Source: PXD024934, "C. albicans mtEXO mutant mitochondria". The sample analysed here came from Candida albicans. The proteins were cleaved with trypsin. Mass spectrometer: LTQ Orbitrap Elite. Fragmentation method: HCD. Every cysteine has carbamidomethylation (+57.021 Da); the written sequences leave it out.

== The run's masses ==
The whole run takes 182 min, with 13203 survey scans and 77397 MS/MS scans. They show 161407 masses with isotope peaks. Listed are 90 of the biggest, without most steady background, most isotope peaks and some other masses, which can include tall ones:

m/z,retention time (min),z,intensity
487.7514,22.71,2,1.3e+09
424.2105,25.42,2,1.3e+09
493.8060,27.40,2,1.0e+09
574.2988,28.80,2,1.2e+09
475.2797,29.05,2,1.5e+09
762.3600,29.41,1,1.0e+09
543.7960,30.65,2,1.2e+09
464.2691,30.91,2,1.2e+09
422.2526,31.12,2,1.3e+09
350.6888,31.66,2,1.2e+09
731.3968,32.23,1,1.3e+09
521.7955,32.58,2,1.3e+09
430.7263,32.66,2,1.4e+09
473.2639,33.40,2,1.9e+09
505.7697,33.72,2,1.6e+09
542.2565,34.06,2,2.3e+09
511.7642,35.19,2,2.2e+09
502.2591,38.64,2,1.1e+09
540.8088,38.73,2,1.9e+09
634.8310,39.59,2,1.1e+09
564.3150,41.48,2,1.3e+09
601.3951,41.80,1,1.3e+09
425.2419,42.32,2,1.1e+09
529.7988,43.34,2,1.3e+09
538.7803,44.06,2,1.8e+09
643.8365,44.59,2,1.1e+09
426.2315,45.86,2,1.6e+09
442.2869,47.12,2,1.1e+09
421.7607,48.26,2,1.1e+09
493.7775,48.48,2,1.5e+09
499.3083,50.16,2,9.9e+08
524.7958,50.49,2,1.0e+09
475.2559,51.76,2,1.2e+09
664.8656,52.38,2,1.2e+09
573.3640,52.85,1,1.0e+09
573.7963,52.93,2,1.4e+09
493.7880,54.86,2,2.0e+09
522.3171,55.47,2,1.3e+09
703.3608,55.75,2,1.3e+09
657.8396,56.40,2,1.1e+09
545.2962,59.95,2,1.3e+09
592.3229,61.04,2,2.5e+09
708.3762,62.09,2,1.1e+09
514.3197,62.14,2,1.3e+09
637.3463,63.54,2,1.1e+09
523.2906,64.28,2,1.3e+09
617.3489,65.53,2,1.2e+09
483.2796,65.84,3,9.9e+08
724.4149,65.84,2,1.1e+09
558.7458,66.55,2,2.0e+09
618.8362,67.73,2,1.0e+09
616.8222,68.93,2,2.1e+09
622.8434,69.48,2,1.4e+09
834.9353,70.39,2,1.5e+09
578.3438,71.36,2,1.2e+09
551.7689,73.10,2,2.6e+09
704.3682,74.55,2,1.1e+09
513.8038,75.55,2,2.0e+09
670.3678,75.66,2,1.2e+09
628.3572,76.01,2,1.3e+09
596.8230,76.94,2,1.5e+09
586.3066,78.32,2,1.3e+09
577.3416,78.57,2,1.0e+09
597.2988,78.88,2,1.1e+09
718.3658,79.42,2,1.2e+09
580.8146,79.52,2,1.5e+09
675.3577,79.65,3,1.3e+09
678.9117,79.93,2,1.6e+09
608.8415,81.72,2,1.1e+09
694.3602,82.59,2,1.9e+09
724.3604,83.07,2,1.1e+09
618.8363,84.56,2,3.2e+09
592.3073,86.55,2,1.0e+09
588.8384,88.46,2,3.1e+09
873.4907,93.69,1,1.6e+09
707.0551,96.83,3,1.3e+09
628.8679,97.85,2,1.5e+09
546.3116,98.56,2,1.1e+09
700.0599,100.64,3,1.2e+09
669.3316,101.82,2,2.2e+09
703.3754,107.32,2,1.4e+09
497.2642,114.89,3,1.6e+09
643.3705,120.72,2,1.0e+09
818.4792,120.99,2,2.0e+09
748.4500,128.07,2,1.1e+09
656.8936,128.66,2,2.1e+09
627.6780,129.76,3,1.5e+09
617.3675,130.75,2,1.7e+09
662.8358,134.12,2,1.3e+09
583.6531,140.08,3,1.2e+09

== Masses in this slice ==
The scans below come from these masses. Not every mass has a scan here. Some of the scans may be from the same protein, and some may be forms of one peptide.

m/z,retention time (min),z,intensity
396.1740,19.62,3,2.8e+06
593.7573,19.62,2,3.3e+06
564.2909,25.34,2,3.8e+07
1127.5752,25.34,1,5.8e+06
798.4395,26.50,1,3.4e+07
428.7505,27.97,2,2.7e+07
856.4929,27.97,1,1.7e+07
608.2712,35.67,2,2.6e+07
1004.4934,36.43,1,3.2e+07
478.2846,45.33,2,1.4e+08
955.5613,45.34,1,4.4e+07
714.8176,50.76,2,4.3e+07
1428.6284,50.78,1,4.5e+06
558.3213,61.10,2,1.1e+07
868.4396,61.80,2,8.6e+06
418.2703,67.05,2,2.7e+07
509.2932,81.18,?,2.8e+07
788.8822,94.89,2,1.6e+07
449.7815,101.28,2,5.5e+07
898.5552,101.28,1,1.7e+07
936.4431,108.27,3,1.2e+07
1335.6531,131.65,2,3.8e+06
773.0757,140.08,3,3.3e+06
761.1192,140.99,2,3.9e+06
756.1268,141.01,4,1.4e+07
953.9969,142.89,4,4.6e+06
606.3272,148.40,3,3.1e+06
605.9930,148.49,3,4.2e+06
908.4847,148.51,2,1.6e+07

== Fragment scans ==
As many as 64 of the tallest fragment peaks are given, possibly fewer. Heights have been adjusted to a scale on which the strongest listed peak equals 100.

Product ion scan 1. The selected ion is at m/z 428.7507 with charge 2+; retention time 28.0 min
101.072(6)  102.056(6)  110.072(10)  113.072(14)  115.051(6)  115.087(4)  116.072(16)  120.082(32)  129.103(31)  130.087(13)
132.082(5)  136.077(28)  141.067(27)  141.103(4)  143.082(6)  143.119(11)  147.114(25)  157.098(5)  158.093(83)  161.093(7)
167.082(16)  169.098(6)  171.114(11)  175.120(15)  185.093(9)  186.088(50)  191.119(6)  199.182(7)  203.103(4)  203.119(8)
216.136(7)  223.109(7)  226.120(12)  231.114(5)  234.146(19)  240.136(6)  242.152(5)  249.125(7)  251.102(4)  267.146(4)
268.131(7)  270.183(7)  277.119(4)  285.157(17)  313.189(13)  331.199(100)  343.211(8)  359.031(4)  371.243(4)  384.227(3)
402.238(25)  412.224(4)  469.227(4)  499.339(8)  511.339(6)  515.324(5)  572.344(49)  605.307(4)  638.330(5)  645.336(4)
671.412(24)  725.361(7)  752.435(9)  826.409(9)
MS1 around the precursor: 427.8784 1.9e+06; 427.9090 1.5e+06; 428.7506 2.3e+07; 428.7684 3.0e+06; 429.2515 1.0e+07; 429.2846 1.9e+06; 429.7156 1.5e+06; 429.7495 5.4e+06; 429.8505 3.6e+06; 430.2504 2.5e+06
Likeliest peptide: NAVGLAPSK (prob. 99%)
From: Aspartate protease (APR1, Q59U59)
Labelled peaks:
- 129.103: y1-H2O+
- 130.087: y1-NH3+
- 141.103: internal AP-CO
- 143.119: internal AV-CO
- 147.114: y1+
- 157.098: internal VG
- 158.093: a2+
- 167.082: internal PS-H2O
- 169.098: internal AP
- 171.114: internal AV
- 185.093: internal PS
- 186.088: b2+
- 216.136: y2-H2O+
- 234.146: y2+
- 242.152: internal GLA
- 267.146: b3-H2O+
- 268.131: b3-NH3+
- 270.183: internal VGL
- 285.157: b3+
- 313.189: y3-H2O+
- 331.199: y3+
- 384.227: y4-H2O+
- 402.238: y4+
- 515.324: y5+
- 572.344: y6+
- 671.412: y7+

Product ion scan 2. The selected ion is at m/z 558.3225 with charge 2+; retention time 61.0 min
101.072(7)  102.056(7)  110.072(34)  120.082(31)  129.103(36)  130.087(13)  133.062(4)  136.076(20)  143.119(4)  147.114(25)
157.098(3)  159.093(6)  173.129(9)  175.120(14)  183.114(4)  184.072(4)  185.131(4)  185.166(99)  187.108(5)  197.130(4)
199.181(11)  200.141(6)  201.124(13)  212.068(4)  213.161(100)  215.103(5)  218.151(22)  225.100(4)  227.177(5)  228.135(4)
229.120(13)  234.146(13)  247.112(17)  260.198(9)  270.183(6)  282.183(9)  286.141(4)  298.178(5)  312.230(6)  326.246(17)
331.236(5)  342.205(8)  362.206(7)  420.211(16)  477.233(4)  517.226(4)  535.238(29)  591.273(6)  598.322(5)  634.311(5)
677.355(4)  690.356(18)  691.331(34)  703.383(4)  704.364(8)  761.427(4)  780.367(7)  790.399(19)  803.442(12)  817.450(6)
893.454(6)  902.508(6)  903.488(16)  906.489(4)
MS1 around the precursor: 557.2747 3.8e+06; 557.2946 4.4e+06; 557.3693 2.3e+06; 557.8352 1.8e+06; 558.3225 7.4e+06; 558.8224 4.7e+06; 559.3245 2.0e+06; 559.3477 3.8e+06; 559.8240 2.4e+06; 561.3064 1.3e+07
Likeliest peptide: IVIVGVN(+0.98)GESK (prob. 99%)
From: Thioredoxin-like protein 1 (CAALFM_C101300WA, Q5A915)
Labelled peaks:
- 102.056: imm(E)
- 129.103: y1-H2O+
- 130.087: y1-NH3+
- 147.114: y1+
- 157.098: internal VG
- 185.166: a2+
- 187.108: internal VN(+0.98)-CO
- 213.161: b2+
- 215.103: internal VN(+0.98)
- 234.146: y2+
- 270.183: internal IVG
- 312.230: internal VIV
- 326.246: b3+
- 420.211: y4+
- 517.226: y5-H2O+
- 535.238: y5+
- 634.311: y6+
- 691.331: y7+
- 790.399: y8+
- 903.488: y9+

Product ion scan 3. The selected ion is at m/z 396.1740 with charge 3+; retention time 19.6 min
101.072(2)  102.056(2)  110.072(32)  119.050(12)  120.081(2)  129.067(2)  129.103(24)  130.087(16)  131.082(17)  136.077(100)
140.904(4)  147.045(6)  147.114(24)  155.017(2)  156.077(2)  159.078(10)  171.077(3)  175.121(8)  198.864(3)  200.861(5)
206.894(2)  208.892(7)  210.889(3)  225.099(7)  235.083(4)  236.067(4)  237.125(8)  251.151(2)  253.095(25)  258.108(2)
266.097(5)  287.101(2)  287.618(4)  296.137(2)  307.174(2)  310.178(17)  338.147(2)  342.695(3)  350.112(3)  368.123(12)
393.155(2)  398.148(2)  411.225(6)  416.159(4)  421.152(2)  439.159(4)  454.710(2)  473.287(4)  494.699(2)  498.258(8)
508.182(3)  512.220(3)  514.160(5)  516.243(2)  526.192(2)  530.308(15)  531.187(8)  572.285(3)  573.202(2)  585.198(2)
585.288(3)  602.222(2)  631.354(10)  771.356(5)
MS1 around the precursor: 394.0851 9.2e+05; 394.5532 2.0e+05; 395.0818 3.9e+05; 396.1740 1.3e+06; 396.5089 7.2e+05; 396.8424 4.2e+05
Likeliest peptide: YDHDASSTYK (prob. 99%)
From: Aspartate protease (APR1, Q59U59)
Labelled peaks:
- 110.072: imm(H)
- 129.103: y1-H2O+
- 130.087: y1-NH3+
- 131.082: internal AS-CO
- 136.077: imm(Y)
- 147.114: y1+
- 159.078: internal AS
- 225.099: internal DH-CO
- 253.095: internal DH
- 266.097: b4++
- 310.178: y2+
- 368.123: internal DHD
- 398.148: b3-H2O+
- 411.225: y3+
- 416.159: b3+
- 439.159: internal DHDA
- 454.710: y8++
- 498.258: y4+
- 512.220: y9++
- 531.187: b4+
- 585.288: y5+
- 602.222: b5+
- 771.356: y7+

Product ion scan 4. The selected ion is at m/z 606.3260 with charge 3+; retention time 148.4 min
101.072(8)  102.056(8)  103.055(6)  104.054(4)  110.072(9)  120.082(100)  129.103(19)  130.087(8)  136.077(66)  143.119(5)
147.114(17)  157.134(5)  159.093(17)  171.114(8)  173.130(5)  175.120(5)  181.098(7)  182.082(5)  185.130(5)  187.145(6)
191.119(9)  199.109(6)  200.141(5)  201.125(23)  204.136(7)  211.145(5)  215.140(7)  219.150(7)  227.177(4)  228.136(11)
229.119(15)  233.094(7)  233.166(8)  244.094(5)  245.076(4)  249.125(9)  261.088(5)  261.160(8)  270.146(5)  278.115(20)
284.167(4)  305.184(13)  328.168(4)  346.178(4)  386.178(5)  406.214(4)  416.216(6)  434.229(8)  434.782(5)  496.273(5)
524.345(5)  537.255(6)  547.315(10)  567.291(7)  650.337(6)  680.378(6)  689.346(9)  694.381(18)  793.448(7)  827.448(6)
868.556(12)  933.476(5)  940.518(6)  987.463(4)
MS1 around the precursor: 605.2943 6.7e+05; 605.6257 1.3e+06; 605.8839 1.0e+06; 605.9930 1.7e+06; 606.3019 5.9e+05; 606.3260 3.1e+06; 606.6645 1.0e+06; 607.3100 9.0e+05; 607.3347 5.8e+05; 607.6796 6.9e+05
Likeliest peptide: YNITSVPTFVFLETGK via the M+1 peak (prob. 99%)
From: Thioredoxin-like protein 1 (CAALFM_C101300WA, Q5A915)
Labelled peaks:
- 102.056: imm(E)
- 120.082: imm(F)
- 129.103: y1-H2O+
- 130.087: y1-NH3+
- 136.077: imm(Y)
- 147.114: y1+
- 171.114: internal PT-CO
- 181.098: internal PT-H2O
- 187.145: internal IT-CO
- 199.109: internal PT
- 200.141: internal NI-CO
- 204.136: y2+
- 215.140: internal IT
- 228.136: internal NI
- 233.166: internal FL-CO
- 249.125: internal TF
- 261.088: b2-NH3+
- 261.160: internal FL
- 278.115: b2+
- 305.184: y3+
- 328.168: internal PTF-H2O
- 346.178: internal PTF
- 416.216: y4-H2O+
- 434.229: y4+
- 547.315: y5+
- 694.381: y6+
- 793.448: y7+
- 940.518: y8+

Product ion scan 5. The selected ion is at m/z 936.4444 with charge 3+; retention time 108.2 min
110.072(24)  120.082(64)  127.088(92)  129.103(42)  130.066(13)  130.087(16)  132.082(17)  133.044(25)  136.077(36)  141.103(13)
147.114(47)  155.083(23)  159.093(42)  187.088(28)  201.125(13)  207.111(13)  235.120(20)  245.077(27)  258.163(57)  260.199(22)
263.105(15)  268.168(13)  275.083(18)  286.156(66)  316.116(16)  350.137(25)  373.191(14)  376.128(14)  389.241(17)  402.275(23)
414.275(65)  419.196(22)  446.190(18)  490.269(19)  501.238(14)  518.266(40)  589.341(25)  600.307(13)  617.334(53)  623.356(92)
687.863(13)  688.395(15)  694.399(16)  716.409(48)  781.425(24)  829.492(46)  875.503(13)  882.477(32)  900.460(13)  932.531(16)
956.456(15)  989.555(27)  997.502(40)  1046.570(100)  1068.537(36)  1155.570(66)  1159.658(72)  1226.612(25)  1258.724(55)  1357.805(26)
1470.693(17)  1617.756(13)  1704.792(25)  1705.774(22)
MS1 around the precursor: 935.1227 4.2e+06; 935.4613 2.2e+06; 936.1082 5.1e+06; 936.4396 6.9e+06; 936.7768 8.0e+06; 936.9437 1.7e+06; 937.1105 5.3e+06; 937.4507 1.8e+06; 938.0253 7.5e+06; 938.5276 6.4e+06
Likeliest peptide: VWCNTQSILSFDEASADTSAPHIEK via the M+1 peak (prob. 95%)
From: Thioredoxin-like protein 1 (CAALFM_C101300WA, Q5A915)
Labelled peaks:
- 110.072: imm(H)
- 120.082: imm(F)
- 129.103: y1-H2O+
- 130.066: y2-NH3++
- 130.087: y1-NH3+
- 133.044: imm(C(cam))
- 147.114: y1+
- 159.093: imm(W)
- 258.163: a2+
- 286.156: b2+
- 316.116: internal DEA
- 350.137: internal SFD
- 376.128: internal CNT
- 389.241: y3+
- 446.190: b3+
- 623.356: y5+
- 694.399: y6+
- 781.425: y7+
- 882.477: y8+
- 997.502: y9+
- 1068.537: y10+
- 1155.570: y11+
- 1226.612: y12+
- 1470.693: y14+
- 1617.756: y15+
- 1704.792: y16+

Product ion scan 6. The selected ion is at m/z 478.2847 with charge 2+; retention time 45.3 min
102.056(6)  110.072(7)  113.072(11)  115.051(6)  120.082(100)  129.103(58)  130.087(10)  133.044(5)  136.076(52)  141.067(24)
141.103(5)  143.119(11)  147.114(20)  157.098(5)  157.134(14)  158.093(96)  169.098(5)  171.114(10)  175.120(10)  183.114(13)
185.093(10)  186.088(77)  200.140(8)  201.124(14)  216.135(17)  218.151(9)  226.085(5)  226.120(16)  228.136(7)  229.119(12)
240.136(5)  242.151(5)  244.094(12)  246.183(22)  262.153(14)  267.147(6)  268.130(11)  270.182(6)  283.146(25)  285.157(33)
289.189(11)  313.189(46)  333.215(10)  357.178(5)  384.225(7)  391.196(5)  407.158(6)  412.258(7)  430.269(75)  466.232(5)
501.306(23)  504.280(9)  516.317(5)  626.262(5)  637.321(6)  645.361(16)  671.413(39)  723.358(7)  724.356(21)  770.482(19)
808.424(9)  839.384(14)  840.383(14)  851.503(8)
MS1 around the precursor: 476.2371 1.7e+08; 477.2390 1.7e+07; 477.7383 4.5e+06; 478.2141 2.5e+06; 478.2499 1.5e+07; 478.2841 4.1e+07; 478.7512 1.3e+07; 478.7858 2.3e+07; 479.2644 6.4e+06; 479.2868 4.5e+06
Relative to scan 1, this peptide measures about 99.07 Da heavier. Recurring here: scan 1's b2+ and b3+. Shifted by that mass: scan 1's y1+ to 246.183 (y2+ here), y2+ to 333.215 (y3+ here), y3+ to 430.269 (y4+ here), y4+ to 501.306 (y5+ here), y6+ to 671.413 (y7+ here).
Likeliest peptide: NAVGLAPSKV (prob. 99%)
From: Aspartate protease (APR1, Q59U59)
Labelled peaks:
- 158.093: a2+
- 186.088: b2+
- 228.136: internal AVG
- 242.151: y5-H2O++
- 246.183: y2+
- 267.147: b3-H2O+
- 268.130: b3-NH3+
- 270.182: internal VGL
- 285.157: b3+
- 313.189: internal PSK
- 333.215: y3+
- 384.225: internal APSK
- 412.258: y4-H2O+
- 430.269: y4+
- 501.306: y5+
- 671.413: y7+
- 770.482: y8+

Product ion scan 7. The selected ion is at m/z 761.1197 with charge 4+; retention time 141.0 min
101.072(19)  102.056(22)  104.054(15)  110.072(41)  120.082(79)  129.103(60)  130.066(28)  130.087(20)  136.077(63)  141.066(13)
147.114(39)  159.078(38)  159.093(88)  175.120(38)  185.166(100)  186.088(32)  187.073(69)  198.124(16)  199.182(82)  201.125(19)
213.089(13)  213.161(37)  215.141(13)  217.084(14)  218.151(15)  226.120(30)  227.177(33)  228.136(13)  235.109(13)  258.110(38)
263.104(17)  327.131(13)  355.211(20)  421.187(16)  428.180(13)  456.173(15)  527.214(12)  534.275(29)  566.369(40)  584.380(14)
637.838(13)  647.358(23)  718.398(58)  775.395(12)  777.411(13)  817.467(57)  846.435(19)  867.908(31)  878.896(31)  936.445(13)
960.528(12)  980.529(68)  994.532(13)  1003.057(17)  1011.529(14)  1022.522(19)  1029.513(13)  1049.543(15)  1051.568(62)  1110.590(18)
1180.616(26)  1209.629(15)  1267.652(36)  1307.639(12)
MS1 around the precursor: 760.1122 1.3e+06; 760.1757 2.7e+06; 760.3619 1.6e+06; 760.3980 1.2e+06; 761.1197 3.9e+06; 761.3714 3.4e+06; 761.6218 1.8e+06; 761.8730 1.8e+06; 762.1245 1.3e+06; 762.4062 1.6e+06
Likeliest peptide: VILDTGSSNLWVPSQDCTSLACFLHAK with a sodium ion in place of a proton (+21.982 Da) (unlocalised) (prob. 40%)
From: Aspartate protease (APR1, Q59U59), if the peptide is right
Labelled peaks:
- 101.072: imm(Q)
- 110.072: imm(H)
- 120.082: imm(F)
- 129.103: y1-H2O+
- 130.087: y1-NH3+
- 147.114: y1+
- 159.093: imm(W)
- 185.166: a2+
- 201.125: y2-NH3+
- 213.161: b2+
- 218.151: y2+
- 355.211: y3+
- 428.180: internal PSQD
- 775.395: y6+
- 846.435: y7+
- 867.908: y15++
- 1022.522: b10+
- 1307.639: y11+

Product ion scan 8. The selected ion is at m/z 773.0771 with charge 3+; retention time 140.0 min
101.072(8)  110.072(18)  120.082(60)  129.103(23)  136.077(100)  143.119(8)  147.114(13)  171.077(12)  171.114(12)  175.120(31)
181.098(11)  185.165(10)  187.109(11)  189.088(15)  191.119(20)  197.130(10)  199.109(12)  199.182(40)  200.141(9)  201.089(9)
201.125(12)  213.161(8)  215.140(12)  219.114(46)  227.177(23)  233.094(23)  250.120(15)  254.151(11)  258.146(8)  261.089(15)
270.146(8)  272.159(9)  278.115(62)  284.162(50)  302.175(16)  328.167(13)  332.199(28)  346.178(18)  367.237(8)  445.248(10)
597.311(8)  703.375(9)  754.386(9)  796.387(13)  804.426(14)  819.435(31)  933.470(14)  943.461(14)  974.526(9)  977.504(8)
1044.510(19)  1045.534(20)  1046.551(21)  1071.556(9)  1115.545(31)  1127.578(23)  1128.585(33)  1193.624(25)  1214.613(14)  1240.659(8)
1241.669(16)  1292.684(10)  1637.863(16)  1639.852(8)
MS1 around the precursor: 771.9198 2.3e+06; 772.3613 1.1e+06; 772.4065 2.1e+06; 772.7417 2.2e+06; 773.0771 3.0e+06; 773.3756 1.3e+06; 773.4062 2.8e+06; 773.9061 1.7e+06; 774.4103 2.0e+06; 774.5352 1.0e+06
Likeliest peptide: YNITSVPTFVFLETGKEVDR via the M+2 peak (prob. 90%)
From: Thioredoxin-like protein 1 (CAALFM_C101300WA, Q5A915)
Labelled peaks:
- 120.082: imm(F)
- 136.077: imm(Y)
- 175.120: y1+
- 250.120: a2+
- 261.089: b2-NH3+
- 278.115: b2+
- 284.162: internal SVP
- 302.175: internal ITS
- 328.167: internal PTF-H2O
- 346.178: internal PTF
- 445.248: internal VPTF
- 597.311: y10++
- 703.375: y6+
- 804.426: y7+
- 819.435: y14++
- 933.470: y8+
- 1046.551: y9+
- 1193.624: y10+
- 1292.684: y11+
- 1637.863: y14+

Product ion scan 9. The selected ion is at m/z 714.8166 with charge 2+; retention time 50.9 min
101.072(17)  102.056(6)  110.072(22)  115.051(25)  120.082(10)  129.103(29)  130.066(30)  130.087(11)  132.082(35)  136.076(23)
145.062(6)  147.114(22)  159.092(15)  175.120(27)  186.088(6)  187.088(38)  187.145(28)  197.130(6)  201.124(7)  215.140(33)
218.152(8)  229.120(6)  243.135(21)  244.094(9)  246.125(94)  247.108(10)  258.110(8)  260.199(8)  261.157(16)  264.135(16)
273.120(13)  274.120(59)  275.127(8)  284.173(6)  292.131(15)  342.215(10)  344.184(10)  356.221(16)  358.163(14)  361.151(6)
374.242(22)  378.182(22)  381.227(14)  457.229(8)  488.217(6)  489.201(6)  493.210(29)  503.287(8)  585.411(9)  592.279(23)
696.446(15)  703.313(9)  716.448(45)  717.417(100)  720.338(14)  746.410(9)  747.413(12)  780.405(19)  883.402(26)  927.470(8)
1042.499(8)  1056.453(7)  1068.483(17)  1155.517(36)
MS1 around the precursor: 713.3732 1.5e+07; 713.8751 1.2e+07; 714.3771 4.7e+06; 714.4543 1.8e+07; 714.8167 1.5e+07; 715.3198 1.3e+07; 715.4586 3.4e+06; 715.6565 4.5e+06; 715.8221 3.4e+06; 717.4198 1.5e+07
Likeliest peptide: SWSGQYQVDCAK (prob. 99%)
From: Aspartate protease (APR1, Q59U59)
Labelled peaks:
- 101.072: imm(Q)
- 129.103: y1-H2O+
- 130.087: y1-NH3+
- 136.076: imm(Y)
- 147.114: y1+
- 159.092: imm(W)
- 201.124: y2-NH3+
- 218.152: y2+
- 246.125: a2+
- 273.120: internal SGQ
- 274.120: b2+
- 361.151: b3+
- 378.182: y3+
- 493.210: y4+
- 592.279: y5+
- 703.313: y6-NH3+
- 720.338: y6+
- 883.402: y7+
- 1068.483: y9+
- 1155.517: y10+

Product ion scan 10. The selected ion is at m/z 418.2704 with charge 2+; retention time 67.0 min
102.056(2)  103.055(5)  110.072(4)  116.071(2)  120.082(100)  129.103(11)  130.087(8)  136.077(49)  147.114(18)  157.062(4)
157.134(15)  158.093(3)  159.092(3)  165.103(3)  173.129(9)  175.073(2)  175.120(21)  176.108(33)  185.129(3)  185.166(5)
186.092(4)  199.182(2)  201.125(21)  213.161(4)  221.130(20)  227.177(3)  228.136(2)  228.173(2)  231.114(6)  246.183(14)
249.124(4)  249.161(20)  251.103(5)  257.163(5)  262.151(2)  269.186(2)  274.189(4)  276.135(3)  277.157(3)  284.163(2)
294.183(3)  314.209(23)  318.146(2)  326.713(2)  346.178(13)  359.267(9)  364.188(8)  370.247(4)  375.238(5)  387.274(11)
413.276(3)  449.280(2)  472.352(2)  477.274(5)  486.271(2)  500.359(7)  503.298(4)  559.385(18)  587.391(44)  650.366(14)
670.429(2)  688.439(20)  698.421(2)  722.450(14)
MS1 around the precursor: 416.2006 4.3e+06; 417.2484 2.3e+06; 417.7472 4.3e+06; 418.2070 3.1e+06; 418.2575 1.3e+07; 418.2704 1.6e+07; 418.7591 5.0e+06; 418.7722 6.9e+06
Likeliest peptide: IYSILVK (prob. 99%)
From: Thioredoxin-like protein 1 (CAALFM_C101300WA, Q5A915)
Labelled peaks:
- 129.103: y1-H2O+
- 130.087: y1-NH3+
- 136.077: imm(Y)
- 147.114: y1+
- 228.173: y2-H2O+
- 246.183: y2+
- 249.161: a2+
- 277.157: b2+
- 314.209: internal SIL
- 346.178: b3-H2O+
- 359.267: y3+
- 364.188: b3+
- 413.276: internal SILV
- 449.280: a4+
- 472.352: y4+
- 477.274: b4+
- 559.385: y5+
- 722.450: y6+

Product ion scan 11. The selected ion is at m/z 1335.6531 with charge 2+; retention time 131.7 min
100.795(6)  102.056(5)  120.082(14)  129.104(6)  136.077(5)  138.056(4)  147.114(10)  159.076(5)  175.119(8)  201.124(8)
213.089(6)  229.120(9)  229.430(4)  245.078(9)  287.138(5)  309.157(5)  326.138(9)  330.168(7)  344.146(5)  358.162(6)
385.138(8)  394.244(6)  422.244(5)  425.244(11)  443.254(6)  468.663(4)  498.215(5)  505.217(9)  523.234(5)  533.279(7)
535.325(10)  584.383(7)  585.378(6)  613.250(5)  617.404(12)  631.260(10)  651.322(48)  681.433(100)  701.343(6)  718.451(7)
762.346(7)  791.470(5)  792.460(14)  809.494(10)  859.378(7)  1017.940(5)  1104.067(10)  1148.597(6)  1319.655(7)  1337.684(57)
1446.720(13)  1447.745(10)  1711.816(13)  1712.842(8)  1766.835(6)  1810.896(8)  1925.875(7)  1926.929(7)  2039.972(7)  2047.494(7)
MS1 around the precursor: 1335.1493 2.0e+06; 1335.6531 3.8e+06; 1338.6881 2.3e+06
Likeliest peptide: EVDESALDVDSDDLDEIQPPNLIK via the M+1 peak (prob. 90%)
From: Thioredoxin-like protein 1 (CAALFM_C101300WA, Q5A915)
Labelled peaks:
- 102.056: a1+
- 129.104: y1-H2O+
- 147.114: y1+
- 201.124: a2+
- 229.120: b2+
- 309.157: internal PPN
- 326.138: b3-H2O+
- 344.146: b3+
- 358.162: internal LDE
- 422.244: internal PPNL
- 535.325: internal PPNLI
- 584.383: y5+
- 613.250: b6-H2O+
- 631.260: b6+
- 681.433: y6+
- 792.460: y7-NH3+
- 809.494: y7+
- 859.378: b8+
- 1711.816: y15+
- 1810.896: y16+

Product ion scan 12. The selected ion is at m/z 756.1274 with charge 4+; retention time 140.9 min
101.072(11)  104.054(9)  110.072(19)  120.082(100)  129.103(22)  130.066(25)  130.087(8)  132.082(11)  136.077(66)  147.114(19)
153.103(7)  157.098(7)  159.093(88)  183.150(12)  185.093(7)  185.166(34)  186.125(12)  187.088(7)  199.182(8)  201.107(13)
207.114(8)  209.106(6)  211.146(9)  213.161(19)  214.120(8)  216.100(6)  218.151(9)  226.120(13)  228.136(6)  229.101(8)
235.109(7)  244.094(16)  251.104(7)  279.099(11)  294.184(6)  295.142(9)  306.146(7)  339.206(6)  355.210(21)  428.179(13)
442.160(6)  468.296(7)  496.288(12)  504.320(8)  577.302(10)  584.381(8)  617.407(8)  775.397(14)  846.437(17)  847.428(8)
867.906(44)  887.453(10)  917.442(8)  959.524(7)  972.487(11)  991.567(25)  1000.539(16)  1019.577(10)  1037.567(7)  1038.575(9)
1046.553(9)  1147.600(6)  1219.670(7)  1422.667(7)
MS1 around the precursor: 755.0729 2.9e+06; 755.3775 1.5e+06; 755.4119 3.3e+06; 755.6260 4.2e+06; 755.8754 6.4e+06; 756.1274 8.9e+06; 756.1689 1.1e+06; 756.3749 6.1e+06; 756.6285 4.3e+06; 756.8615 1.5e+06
Likeliest peptide: VILDTGSSNLWVPSQDCTSLACFLHAK via the M+2 peak (prob. 99%)
From: Aspartate protease (APR1, Q59U59)
Labelled peaks:
- 101.072: imm(Q)
- 110.072: imm(H)
- 120.082: imm(F)
- 129.103: y1-H2O+
- 130.087: y1-NH3+
- 147.114: y1+
- 157.098: internal PS-CO
- 159.093: imm(W)
- 185.093: internal PS
- 185.166: a2+
- 209.106: internal HA
- 213.161: b2+
- 216.100: internal SQ
- 218.151: y2+
- 228.136: internal NL
- 244.094: internal QD
- 355.210: y3+
- 428.179: internal PSQD
- 468.296: y4+
- 775.397: y6+
- 846.437: y7+
- 867.906: y15++
- 887.453: b9+
- 917.442: y16++
- 959.524: y8+
- 1000.539: b10+
- 1046.553: y9+
- 1147.600: y10+
- 1422.667: y12+

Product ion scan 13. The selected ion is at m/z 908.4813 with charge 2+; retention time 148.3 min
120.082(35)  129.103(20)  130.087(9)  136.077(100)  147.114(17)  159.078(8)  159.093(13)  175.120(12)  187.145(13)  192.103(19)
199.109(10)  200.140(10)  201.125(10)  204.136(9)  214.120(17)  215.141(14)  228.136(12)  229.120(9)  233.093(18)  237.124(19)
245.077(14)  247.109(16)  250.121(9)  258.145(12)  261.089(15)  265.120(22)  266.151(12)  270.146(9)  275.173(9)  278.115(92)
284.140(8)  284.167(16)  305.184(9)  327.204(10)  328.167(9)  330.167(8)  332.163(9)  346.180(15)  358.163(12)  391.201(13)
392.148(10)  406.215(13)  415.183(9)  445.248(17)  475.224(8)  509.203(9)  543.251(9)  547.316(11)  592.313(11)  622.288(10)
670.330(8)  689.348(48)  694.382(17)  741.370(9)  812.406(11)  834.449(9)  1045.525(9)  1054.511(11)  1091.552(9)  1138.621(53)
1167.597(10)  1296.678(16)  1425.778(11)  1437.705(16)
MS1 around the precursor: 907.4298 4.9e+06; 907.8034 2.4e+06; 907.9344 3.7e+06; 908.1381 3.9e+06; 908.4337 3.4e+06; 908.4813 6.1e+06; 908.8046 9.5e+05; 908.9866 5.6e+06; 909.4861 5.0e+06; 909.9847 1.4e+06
Likeliest peptide: YNITSVPTFVFLETGK (prob. 99%)
From: Thioredoxin-like protein 1 (CAALFM_C101300WA, Q5A915)
Labelled peaks:
- 120.082: imm(F)
- 129.103: y1-H2O+
- 130.087: y1-NH3+
- 136.077: imm(Y)
- 147.114: y1+
- 204.136: y2+
- 250.121: a2+
- 261.089: b2-NH3+
- 278.115: b2+
- 305.184: y3+
- 328.167: internal PTF-H2O
- 346.180: internal PTF
- 391.201: b3+
- 445.248: internal VPTF
- 475.224: b4-NH3+
- 547.316: y5+
- 592.313: internal PTFVF
- 694.382: y6+
- 1138.621: y10+
- 1425.778: y13+
Probably mixed in: TGVDASLIEDVAIGNVLNQAAGATEHR/3 at m/z 907.80, with b2+ 159.078, y1+ 175.120, b3+ 258.145, y6+ 670.330, y7+ 741.370, y8+ 812.406, y10+ 1054.511, y11+ 1167.597

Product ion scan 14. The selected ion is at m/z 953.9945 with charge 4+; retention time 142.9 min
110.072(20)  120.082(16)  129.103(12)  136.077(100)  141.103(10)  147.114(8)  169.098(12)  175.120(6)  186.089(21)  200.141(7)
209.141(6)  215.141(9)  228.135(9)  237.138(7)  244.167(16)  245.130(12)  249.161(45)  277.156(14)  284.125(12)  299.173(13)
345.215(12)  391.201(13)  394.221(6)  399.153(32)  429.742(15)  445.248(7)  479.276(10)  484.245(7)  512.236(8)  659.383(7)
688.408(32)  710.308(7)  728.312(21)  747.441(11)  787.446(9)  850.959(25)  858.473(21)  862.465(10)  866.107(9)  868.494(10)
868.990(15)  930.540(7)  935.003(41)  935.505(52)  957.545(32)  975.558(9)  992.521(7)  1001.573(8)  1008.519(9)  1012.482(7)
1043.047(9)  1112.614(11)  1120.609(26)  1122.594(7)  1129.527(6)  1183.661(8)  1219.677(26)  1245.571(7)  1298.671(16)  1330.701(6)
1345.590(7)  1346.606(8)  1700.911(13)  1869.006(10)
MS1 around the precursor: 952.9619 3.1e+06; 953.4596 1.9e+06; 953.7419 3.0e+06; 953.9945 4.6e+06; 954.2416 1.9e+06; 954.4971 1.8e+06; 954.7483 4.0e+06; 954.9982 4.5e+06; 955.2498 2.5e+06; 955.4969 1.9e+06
Likeliest peptide: YLNLFNTAHGNPSNFGLQHVLTNQEAEIPFVTPK via the M+2 peak (prob. 50%)
From: Aspartate protease (APR1, Q59U59), if the peptide is right
Labelled peaks:
- 110.072: imm(H)
- 120.082: imm(F)
- 129.103: y1-H2O+
- 136.077: imm(Y)
- 147.114: y1+
- 244.167: y2+
- 249.161: a2+
- 277.156: b2+
- 299.173: internal GLQ
- 345.215: y3+
- 391.201: b3+
- 445.248: internal PFVT
- 688.408: y6+
- 930.540: y8+
- 1001.573: y9+
- 1112.614: y10-H2O+

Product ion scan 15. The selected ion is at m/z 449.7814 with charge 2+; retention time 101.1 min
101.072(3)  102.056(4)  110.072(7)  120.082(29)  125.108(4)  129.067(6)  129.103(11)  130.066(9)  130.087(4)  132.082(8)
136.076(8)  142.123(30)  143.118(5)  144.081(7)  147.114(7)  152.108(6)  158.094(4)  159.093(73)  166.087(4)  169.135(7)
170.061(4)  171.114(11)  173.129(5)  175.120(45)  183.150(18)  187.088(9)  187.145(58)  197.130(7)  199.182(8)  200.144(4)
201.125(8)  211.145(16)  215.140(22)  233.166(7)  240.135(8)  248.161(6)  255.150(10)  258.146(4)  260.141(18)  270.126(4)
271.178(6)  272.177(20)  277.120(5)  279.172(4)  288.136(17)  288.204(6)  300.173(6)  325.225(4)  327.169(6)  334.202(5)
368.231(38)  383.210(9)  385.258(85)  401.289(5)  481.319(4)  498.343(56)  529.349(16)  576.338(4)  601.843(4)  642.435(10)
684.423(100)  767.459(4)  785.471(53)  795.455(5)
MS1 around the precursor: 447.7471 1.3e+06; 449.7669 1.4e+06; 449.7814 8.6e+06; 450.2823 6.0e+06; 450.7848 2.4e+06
Likeliest peptide: ITWLPIR (prob. 99%)
From: Aspartate protease (APR1, Q59U59)
Labelled peaks:
- 158.094: y1-NH3+
- 159.093: imm(W)
- 175.120: y1+
- 183.150: internal LP-CO
- 187.145: a2+
- 197.130: b2-H2O+
- 211.145: internal LP
- 215.140: b2+
- 260.141: internal TW-CO
- 270.126: internal TW-H2O
- 271.178: y2-NH3+
- 272.177: internal WL-CO
- 288.136: internal TW
- 288.204: y2+
- 300.173: internal WL
- 334.202: y5-NH3++
- 368.231: y3-NH3+
- 383.210: b3-H2O+
- 385.258: y3+
- 481.319: y4-NH3+
- 498.343: y4+
- 684.423: y5+
- 767.459: y6-H2O+
- 785.471: y6+
Probably mixed in: GSLIQLLR/2 at m/z 450.29, with b3+ 258.146, y3+ 401.289, y4+ 529.349, y5+ 642.435

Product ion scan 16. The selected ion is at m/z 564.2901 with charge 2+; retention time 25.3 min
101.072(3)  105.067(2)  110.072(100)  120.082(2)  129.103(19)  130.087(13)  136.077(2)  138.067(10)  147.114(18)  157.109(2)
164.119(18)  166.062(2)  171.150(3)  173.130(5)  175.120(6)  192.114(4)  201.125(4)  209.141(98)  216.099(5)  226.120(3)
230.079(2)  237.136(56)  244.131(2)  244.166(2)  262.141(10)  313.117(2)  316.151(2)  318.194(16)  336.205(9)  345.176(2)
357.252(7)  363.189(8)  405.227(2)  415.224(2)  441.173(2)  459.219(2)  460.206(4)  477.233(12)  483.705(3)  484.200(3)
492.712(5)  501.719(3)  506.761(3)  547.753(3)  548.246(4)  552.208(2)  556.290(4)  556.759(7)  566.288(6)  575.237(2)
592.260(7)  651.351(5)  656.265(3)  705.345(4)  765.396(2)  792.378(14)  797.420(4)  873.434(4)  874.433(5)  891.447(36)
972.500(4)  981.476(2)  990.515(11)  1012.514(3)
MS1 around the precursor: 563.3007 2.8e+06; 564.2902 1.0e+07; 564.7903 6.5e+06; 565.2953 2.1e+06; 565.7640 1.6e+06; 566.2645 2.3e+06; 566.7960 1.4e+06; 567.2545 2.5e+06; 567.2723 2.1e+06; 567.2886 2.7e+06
Likeliest peptide: HVVSLDNTDK (prob. 99%)
From: Thioredoxin-like protein 1 (CAALFM_C101300WA, Q5A915)
Labelled peaks:
- 110.072: imm(H)
- 129.103: y1-H2O+
- 130.087: y1-NH3+
- 147.114: y1+
- 173.130: internal SL-CO
- 201.125: internal SL
- 209.141: a2+
- 216.099: internal NT
- 230.079: internal DN
- 237.136: b2+
- 244.131: y2-H2O+
- 262.141: y2+
- 316.151: internal SLD
- 318.194: b3-H2O+
- 336.205: b3+
- 345.176: y3-H2O+
- 363.189: y3+
- 405.227: b4-H2O+
- 415.224: internal VSLD
- 459.219: y4-H2O+
- 460.206: y4-NH3+
- 477.233: y4+
- 575.237: y5-NH3+
- 592.260: y5+
- 651.351: b6+
- 705.345: y6+
- 765.396: b7+
- 792.378: y7+
- 873.434: y8-H2O+
- 874.433: y8-H2O+ 13C
- 891.447: y8+
- 972.500: y9-H2O+
- 981.476: b9+
- 990.515: y9+

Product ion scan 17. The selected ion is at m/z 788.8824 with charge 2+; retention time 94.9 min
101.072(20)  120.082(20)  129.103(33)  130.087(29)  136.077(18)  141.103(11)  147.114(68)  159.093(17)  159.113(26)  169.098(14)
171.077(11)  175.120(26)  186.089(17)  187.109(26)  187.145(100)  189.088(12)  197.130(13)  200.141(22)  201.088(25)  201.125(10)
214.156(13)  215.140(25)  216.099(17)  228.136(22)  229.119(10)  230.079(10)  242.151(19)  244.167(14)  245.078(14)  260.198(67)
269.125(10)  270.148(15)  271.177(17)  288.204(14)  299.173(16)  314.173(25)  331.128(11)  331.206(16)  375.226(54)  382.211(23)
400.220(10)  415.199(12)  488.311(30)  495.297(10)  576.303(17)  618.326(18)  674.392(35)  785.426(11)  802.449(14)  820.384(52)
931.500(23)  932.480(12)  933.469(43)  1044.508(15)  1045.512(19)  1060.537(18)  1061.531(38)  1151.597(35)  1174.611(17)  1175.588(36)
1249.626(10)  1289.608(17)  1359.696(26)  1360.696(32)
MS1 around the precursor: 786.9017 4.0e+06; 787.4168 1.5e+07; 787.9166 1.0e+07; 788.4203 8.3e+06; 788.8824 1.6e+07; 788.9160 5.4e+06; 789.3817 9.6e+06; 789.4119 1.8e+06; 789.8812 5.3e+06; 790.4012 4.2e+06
Likeliest peptide: VSTNDEEQWLDIK (prob. 99%)
From: Thioredoxin-like protein 1 (CAALFM_C101300WA, Q5A915)
Labelled peaks:
- 101.072: imm(Q)
- 129.103: y1-H2O+
- 130.087: y1-NH3+
- 147.114: y1+
- 159.093: imm(W)
- 159.113: a2+
- 169.098: b2-H2O+
- 187.109: b2+
- 260.198: y2+
- 270.148: b3-H2O+
- 331.128: internal TND
- 375.226: y3+
- 415.199: internal WLD
- 488.311: y4+
- 674.392: y5+
- 785.426: y6-NH3+
- 802.449: y6+
- 931.500: y7+
- 1060.537: y8+
- 1289.608: y10+
Probably mixed in: TIGGALQISDNSELR/2 at m/z 787.42, with y1+ 175.120, b2+ 215.140, y2+ 288.204, b5+ 400.220, y5+ 618.326, y7+ 820.384, y8+ 933.469, y9+ 1061.531, y10+ 1174.611, y13+ 1359.696

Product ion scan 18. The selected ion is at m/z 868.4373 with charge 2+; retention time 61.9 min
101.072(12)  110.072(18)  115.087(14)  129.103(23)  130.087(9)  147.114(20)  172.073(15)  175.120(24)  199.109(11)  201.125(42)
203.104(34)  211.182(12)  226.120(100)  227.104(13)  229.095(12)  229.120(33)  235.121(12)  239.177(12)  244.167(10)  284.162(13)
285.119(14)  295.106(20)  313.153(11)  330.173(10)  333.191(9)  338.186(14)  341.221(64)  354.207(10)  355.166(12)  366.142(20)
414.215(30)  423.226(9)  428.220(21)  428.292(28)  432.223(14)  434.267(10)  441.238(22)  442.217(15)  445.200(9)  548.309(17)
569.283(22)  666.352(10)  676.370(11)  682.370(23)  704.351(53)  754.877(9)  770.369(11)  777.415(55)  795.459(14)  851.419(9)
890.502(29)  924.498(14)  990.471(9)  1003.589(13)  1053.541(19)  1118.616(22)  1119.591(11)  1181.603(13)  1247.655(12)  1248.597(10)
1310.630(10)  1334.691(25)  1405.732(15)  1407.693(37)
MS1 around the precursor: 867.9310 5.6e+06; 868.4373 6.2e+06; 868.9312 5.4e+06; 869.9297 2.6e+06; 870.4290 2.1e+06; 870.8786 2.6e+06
Likeliest peptide: GNGTASEDLITQNSSLK via the M+1 peak (prob. 99%)
From: Thioredoxin-like protein 1 (CAALFM_C101300WA, Q5A915)
Labelled peaks:
- 101.072: imm(Q)
- 129.103: y1-H2O+
- 130.087: y1-NH3+
- 147.114: y1+
- 172.073: b2+
- 229.095: b3+
- 434.267: y4+
- 445.200: internal SEDL
- 548.309: y5+
- 676.370: y6+
- 777.415: y7+
- 890.502: y8+
- 1003.589: y9+
- 1118.616: y10+
- 1247.655: y11+
- 1334.691: y12+
- 1405.732: y13+

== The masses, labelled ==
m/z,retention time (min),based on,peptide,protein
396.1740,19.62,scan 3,YDHDASSTYK,APR1
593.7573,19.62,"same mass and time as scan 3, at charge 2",YDHDASSTYK,APR1
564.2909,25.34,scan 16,HVVSLDNTDK,Thioredoxin-like protein 1 (Q5A915)
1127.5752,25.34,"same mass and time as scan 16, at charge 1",HVVSLDNTDK,Thioredoxin-like protein 1 (Q5A915)
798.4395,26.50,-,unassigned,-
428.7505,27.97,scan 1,NAVGLAPSK,APR1
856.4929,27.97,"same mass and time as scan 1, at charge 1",NAVGLAPSK,APR1
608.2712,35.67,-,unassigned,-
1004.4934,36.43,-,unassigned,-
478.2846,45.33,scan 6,NAVGLAPSKV,APR1
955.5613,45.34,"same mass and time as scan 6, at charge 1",NAVGLAPSKV,APR1
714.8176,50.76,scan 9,SWSGQYQVDCAK,APR1
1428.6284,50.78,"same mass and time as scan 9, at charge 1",SWSGQYQVDCAK,APR1
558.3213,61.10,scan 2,IVIVGVN(+0.98)GESK,Thioredoxin-like protein 1 (Q5A915)
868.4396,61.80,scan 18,GNGTASEDLITQNSSLK via the M+1 peak,Thioredoxin-like protein 1 (Q5A915)
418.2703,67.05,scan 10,IYSILVK,Thioredoxin-like protein 1 (Q5A915)
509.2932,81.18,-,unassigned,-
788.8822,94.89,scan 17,VSTNDEEQWLDIK,Thioredoxin-like protein 1 (Q5A915)
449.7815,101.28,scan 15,ITWLPIR,APR1
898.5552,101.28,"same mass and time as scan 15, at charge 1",ITWLPIR,APR1
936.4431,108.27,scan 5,VWCNTQSILSFDEASADTSAPHIEK via the M+1 peak,Thioredoxin-like protein 1 (Q5A915)
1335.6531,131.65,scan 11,EVDESALDVDSDDLDEIQPPNLIK via the M+1 peak,Thioredoxin-like protein 1 (Q5A915)
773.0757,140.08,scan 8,YNITSVPTFVFLETGKEVDR via the M+2 peak,Thioredoxin-like protein 1 (Q5A915)
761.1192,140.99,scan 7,VILDTGSSNLWVPSQDCTSLACFLHAK + a sodium ion in place of a proton (+21.982 Da) (site open) (only a guess),"APR1, if the peptide is right"
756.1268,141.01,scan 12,VILDTGSSNLWVPSQDCTSLACFLHAK via the M+2 peak,APR1
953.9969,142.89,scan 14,YLNLFNTAHGNPSNFGLQHVLTNQEAEIPFVTPK via the M+2 peak (uncertain),"APR1, if the peptide is right"
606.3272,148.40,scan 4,YNITSVPTFVFLETGK via the M+1 peak,Thioredoxin-like protein 1 (Q5A915)
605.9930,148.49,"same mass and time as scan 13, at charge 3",YNITSVPTFVFLETGK,Thioredoxin-like protein 1 (Q5A915)
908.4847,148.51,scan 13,YNITSVPTFVFLETGK,Thioredoxin-like protein 1 (Q5A915)

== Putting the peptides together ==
- Scans 1, 3, 6, 9, 12 and 15: 6 peptides of Aspartate protease (APR1, Q59U59). These scans cover residues 119-155, 272-278, 332-343 and 410-419 of its 419 residues. Scans 7 and 14 may belong here too.
- Scans 2, 4, 5, 8, 10, 11, 13, 16, 17 and 18: 9 peptides of Thioredoxin-like protein 1 (CAALFM_C101300WA, Q5A915). These scans cover residues 68-87, 114-130, 168-177, 200-206, 215-276 and 306-316 of its 327 residues.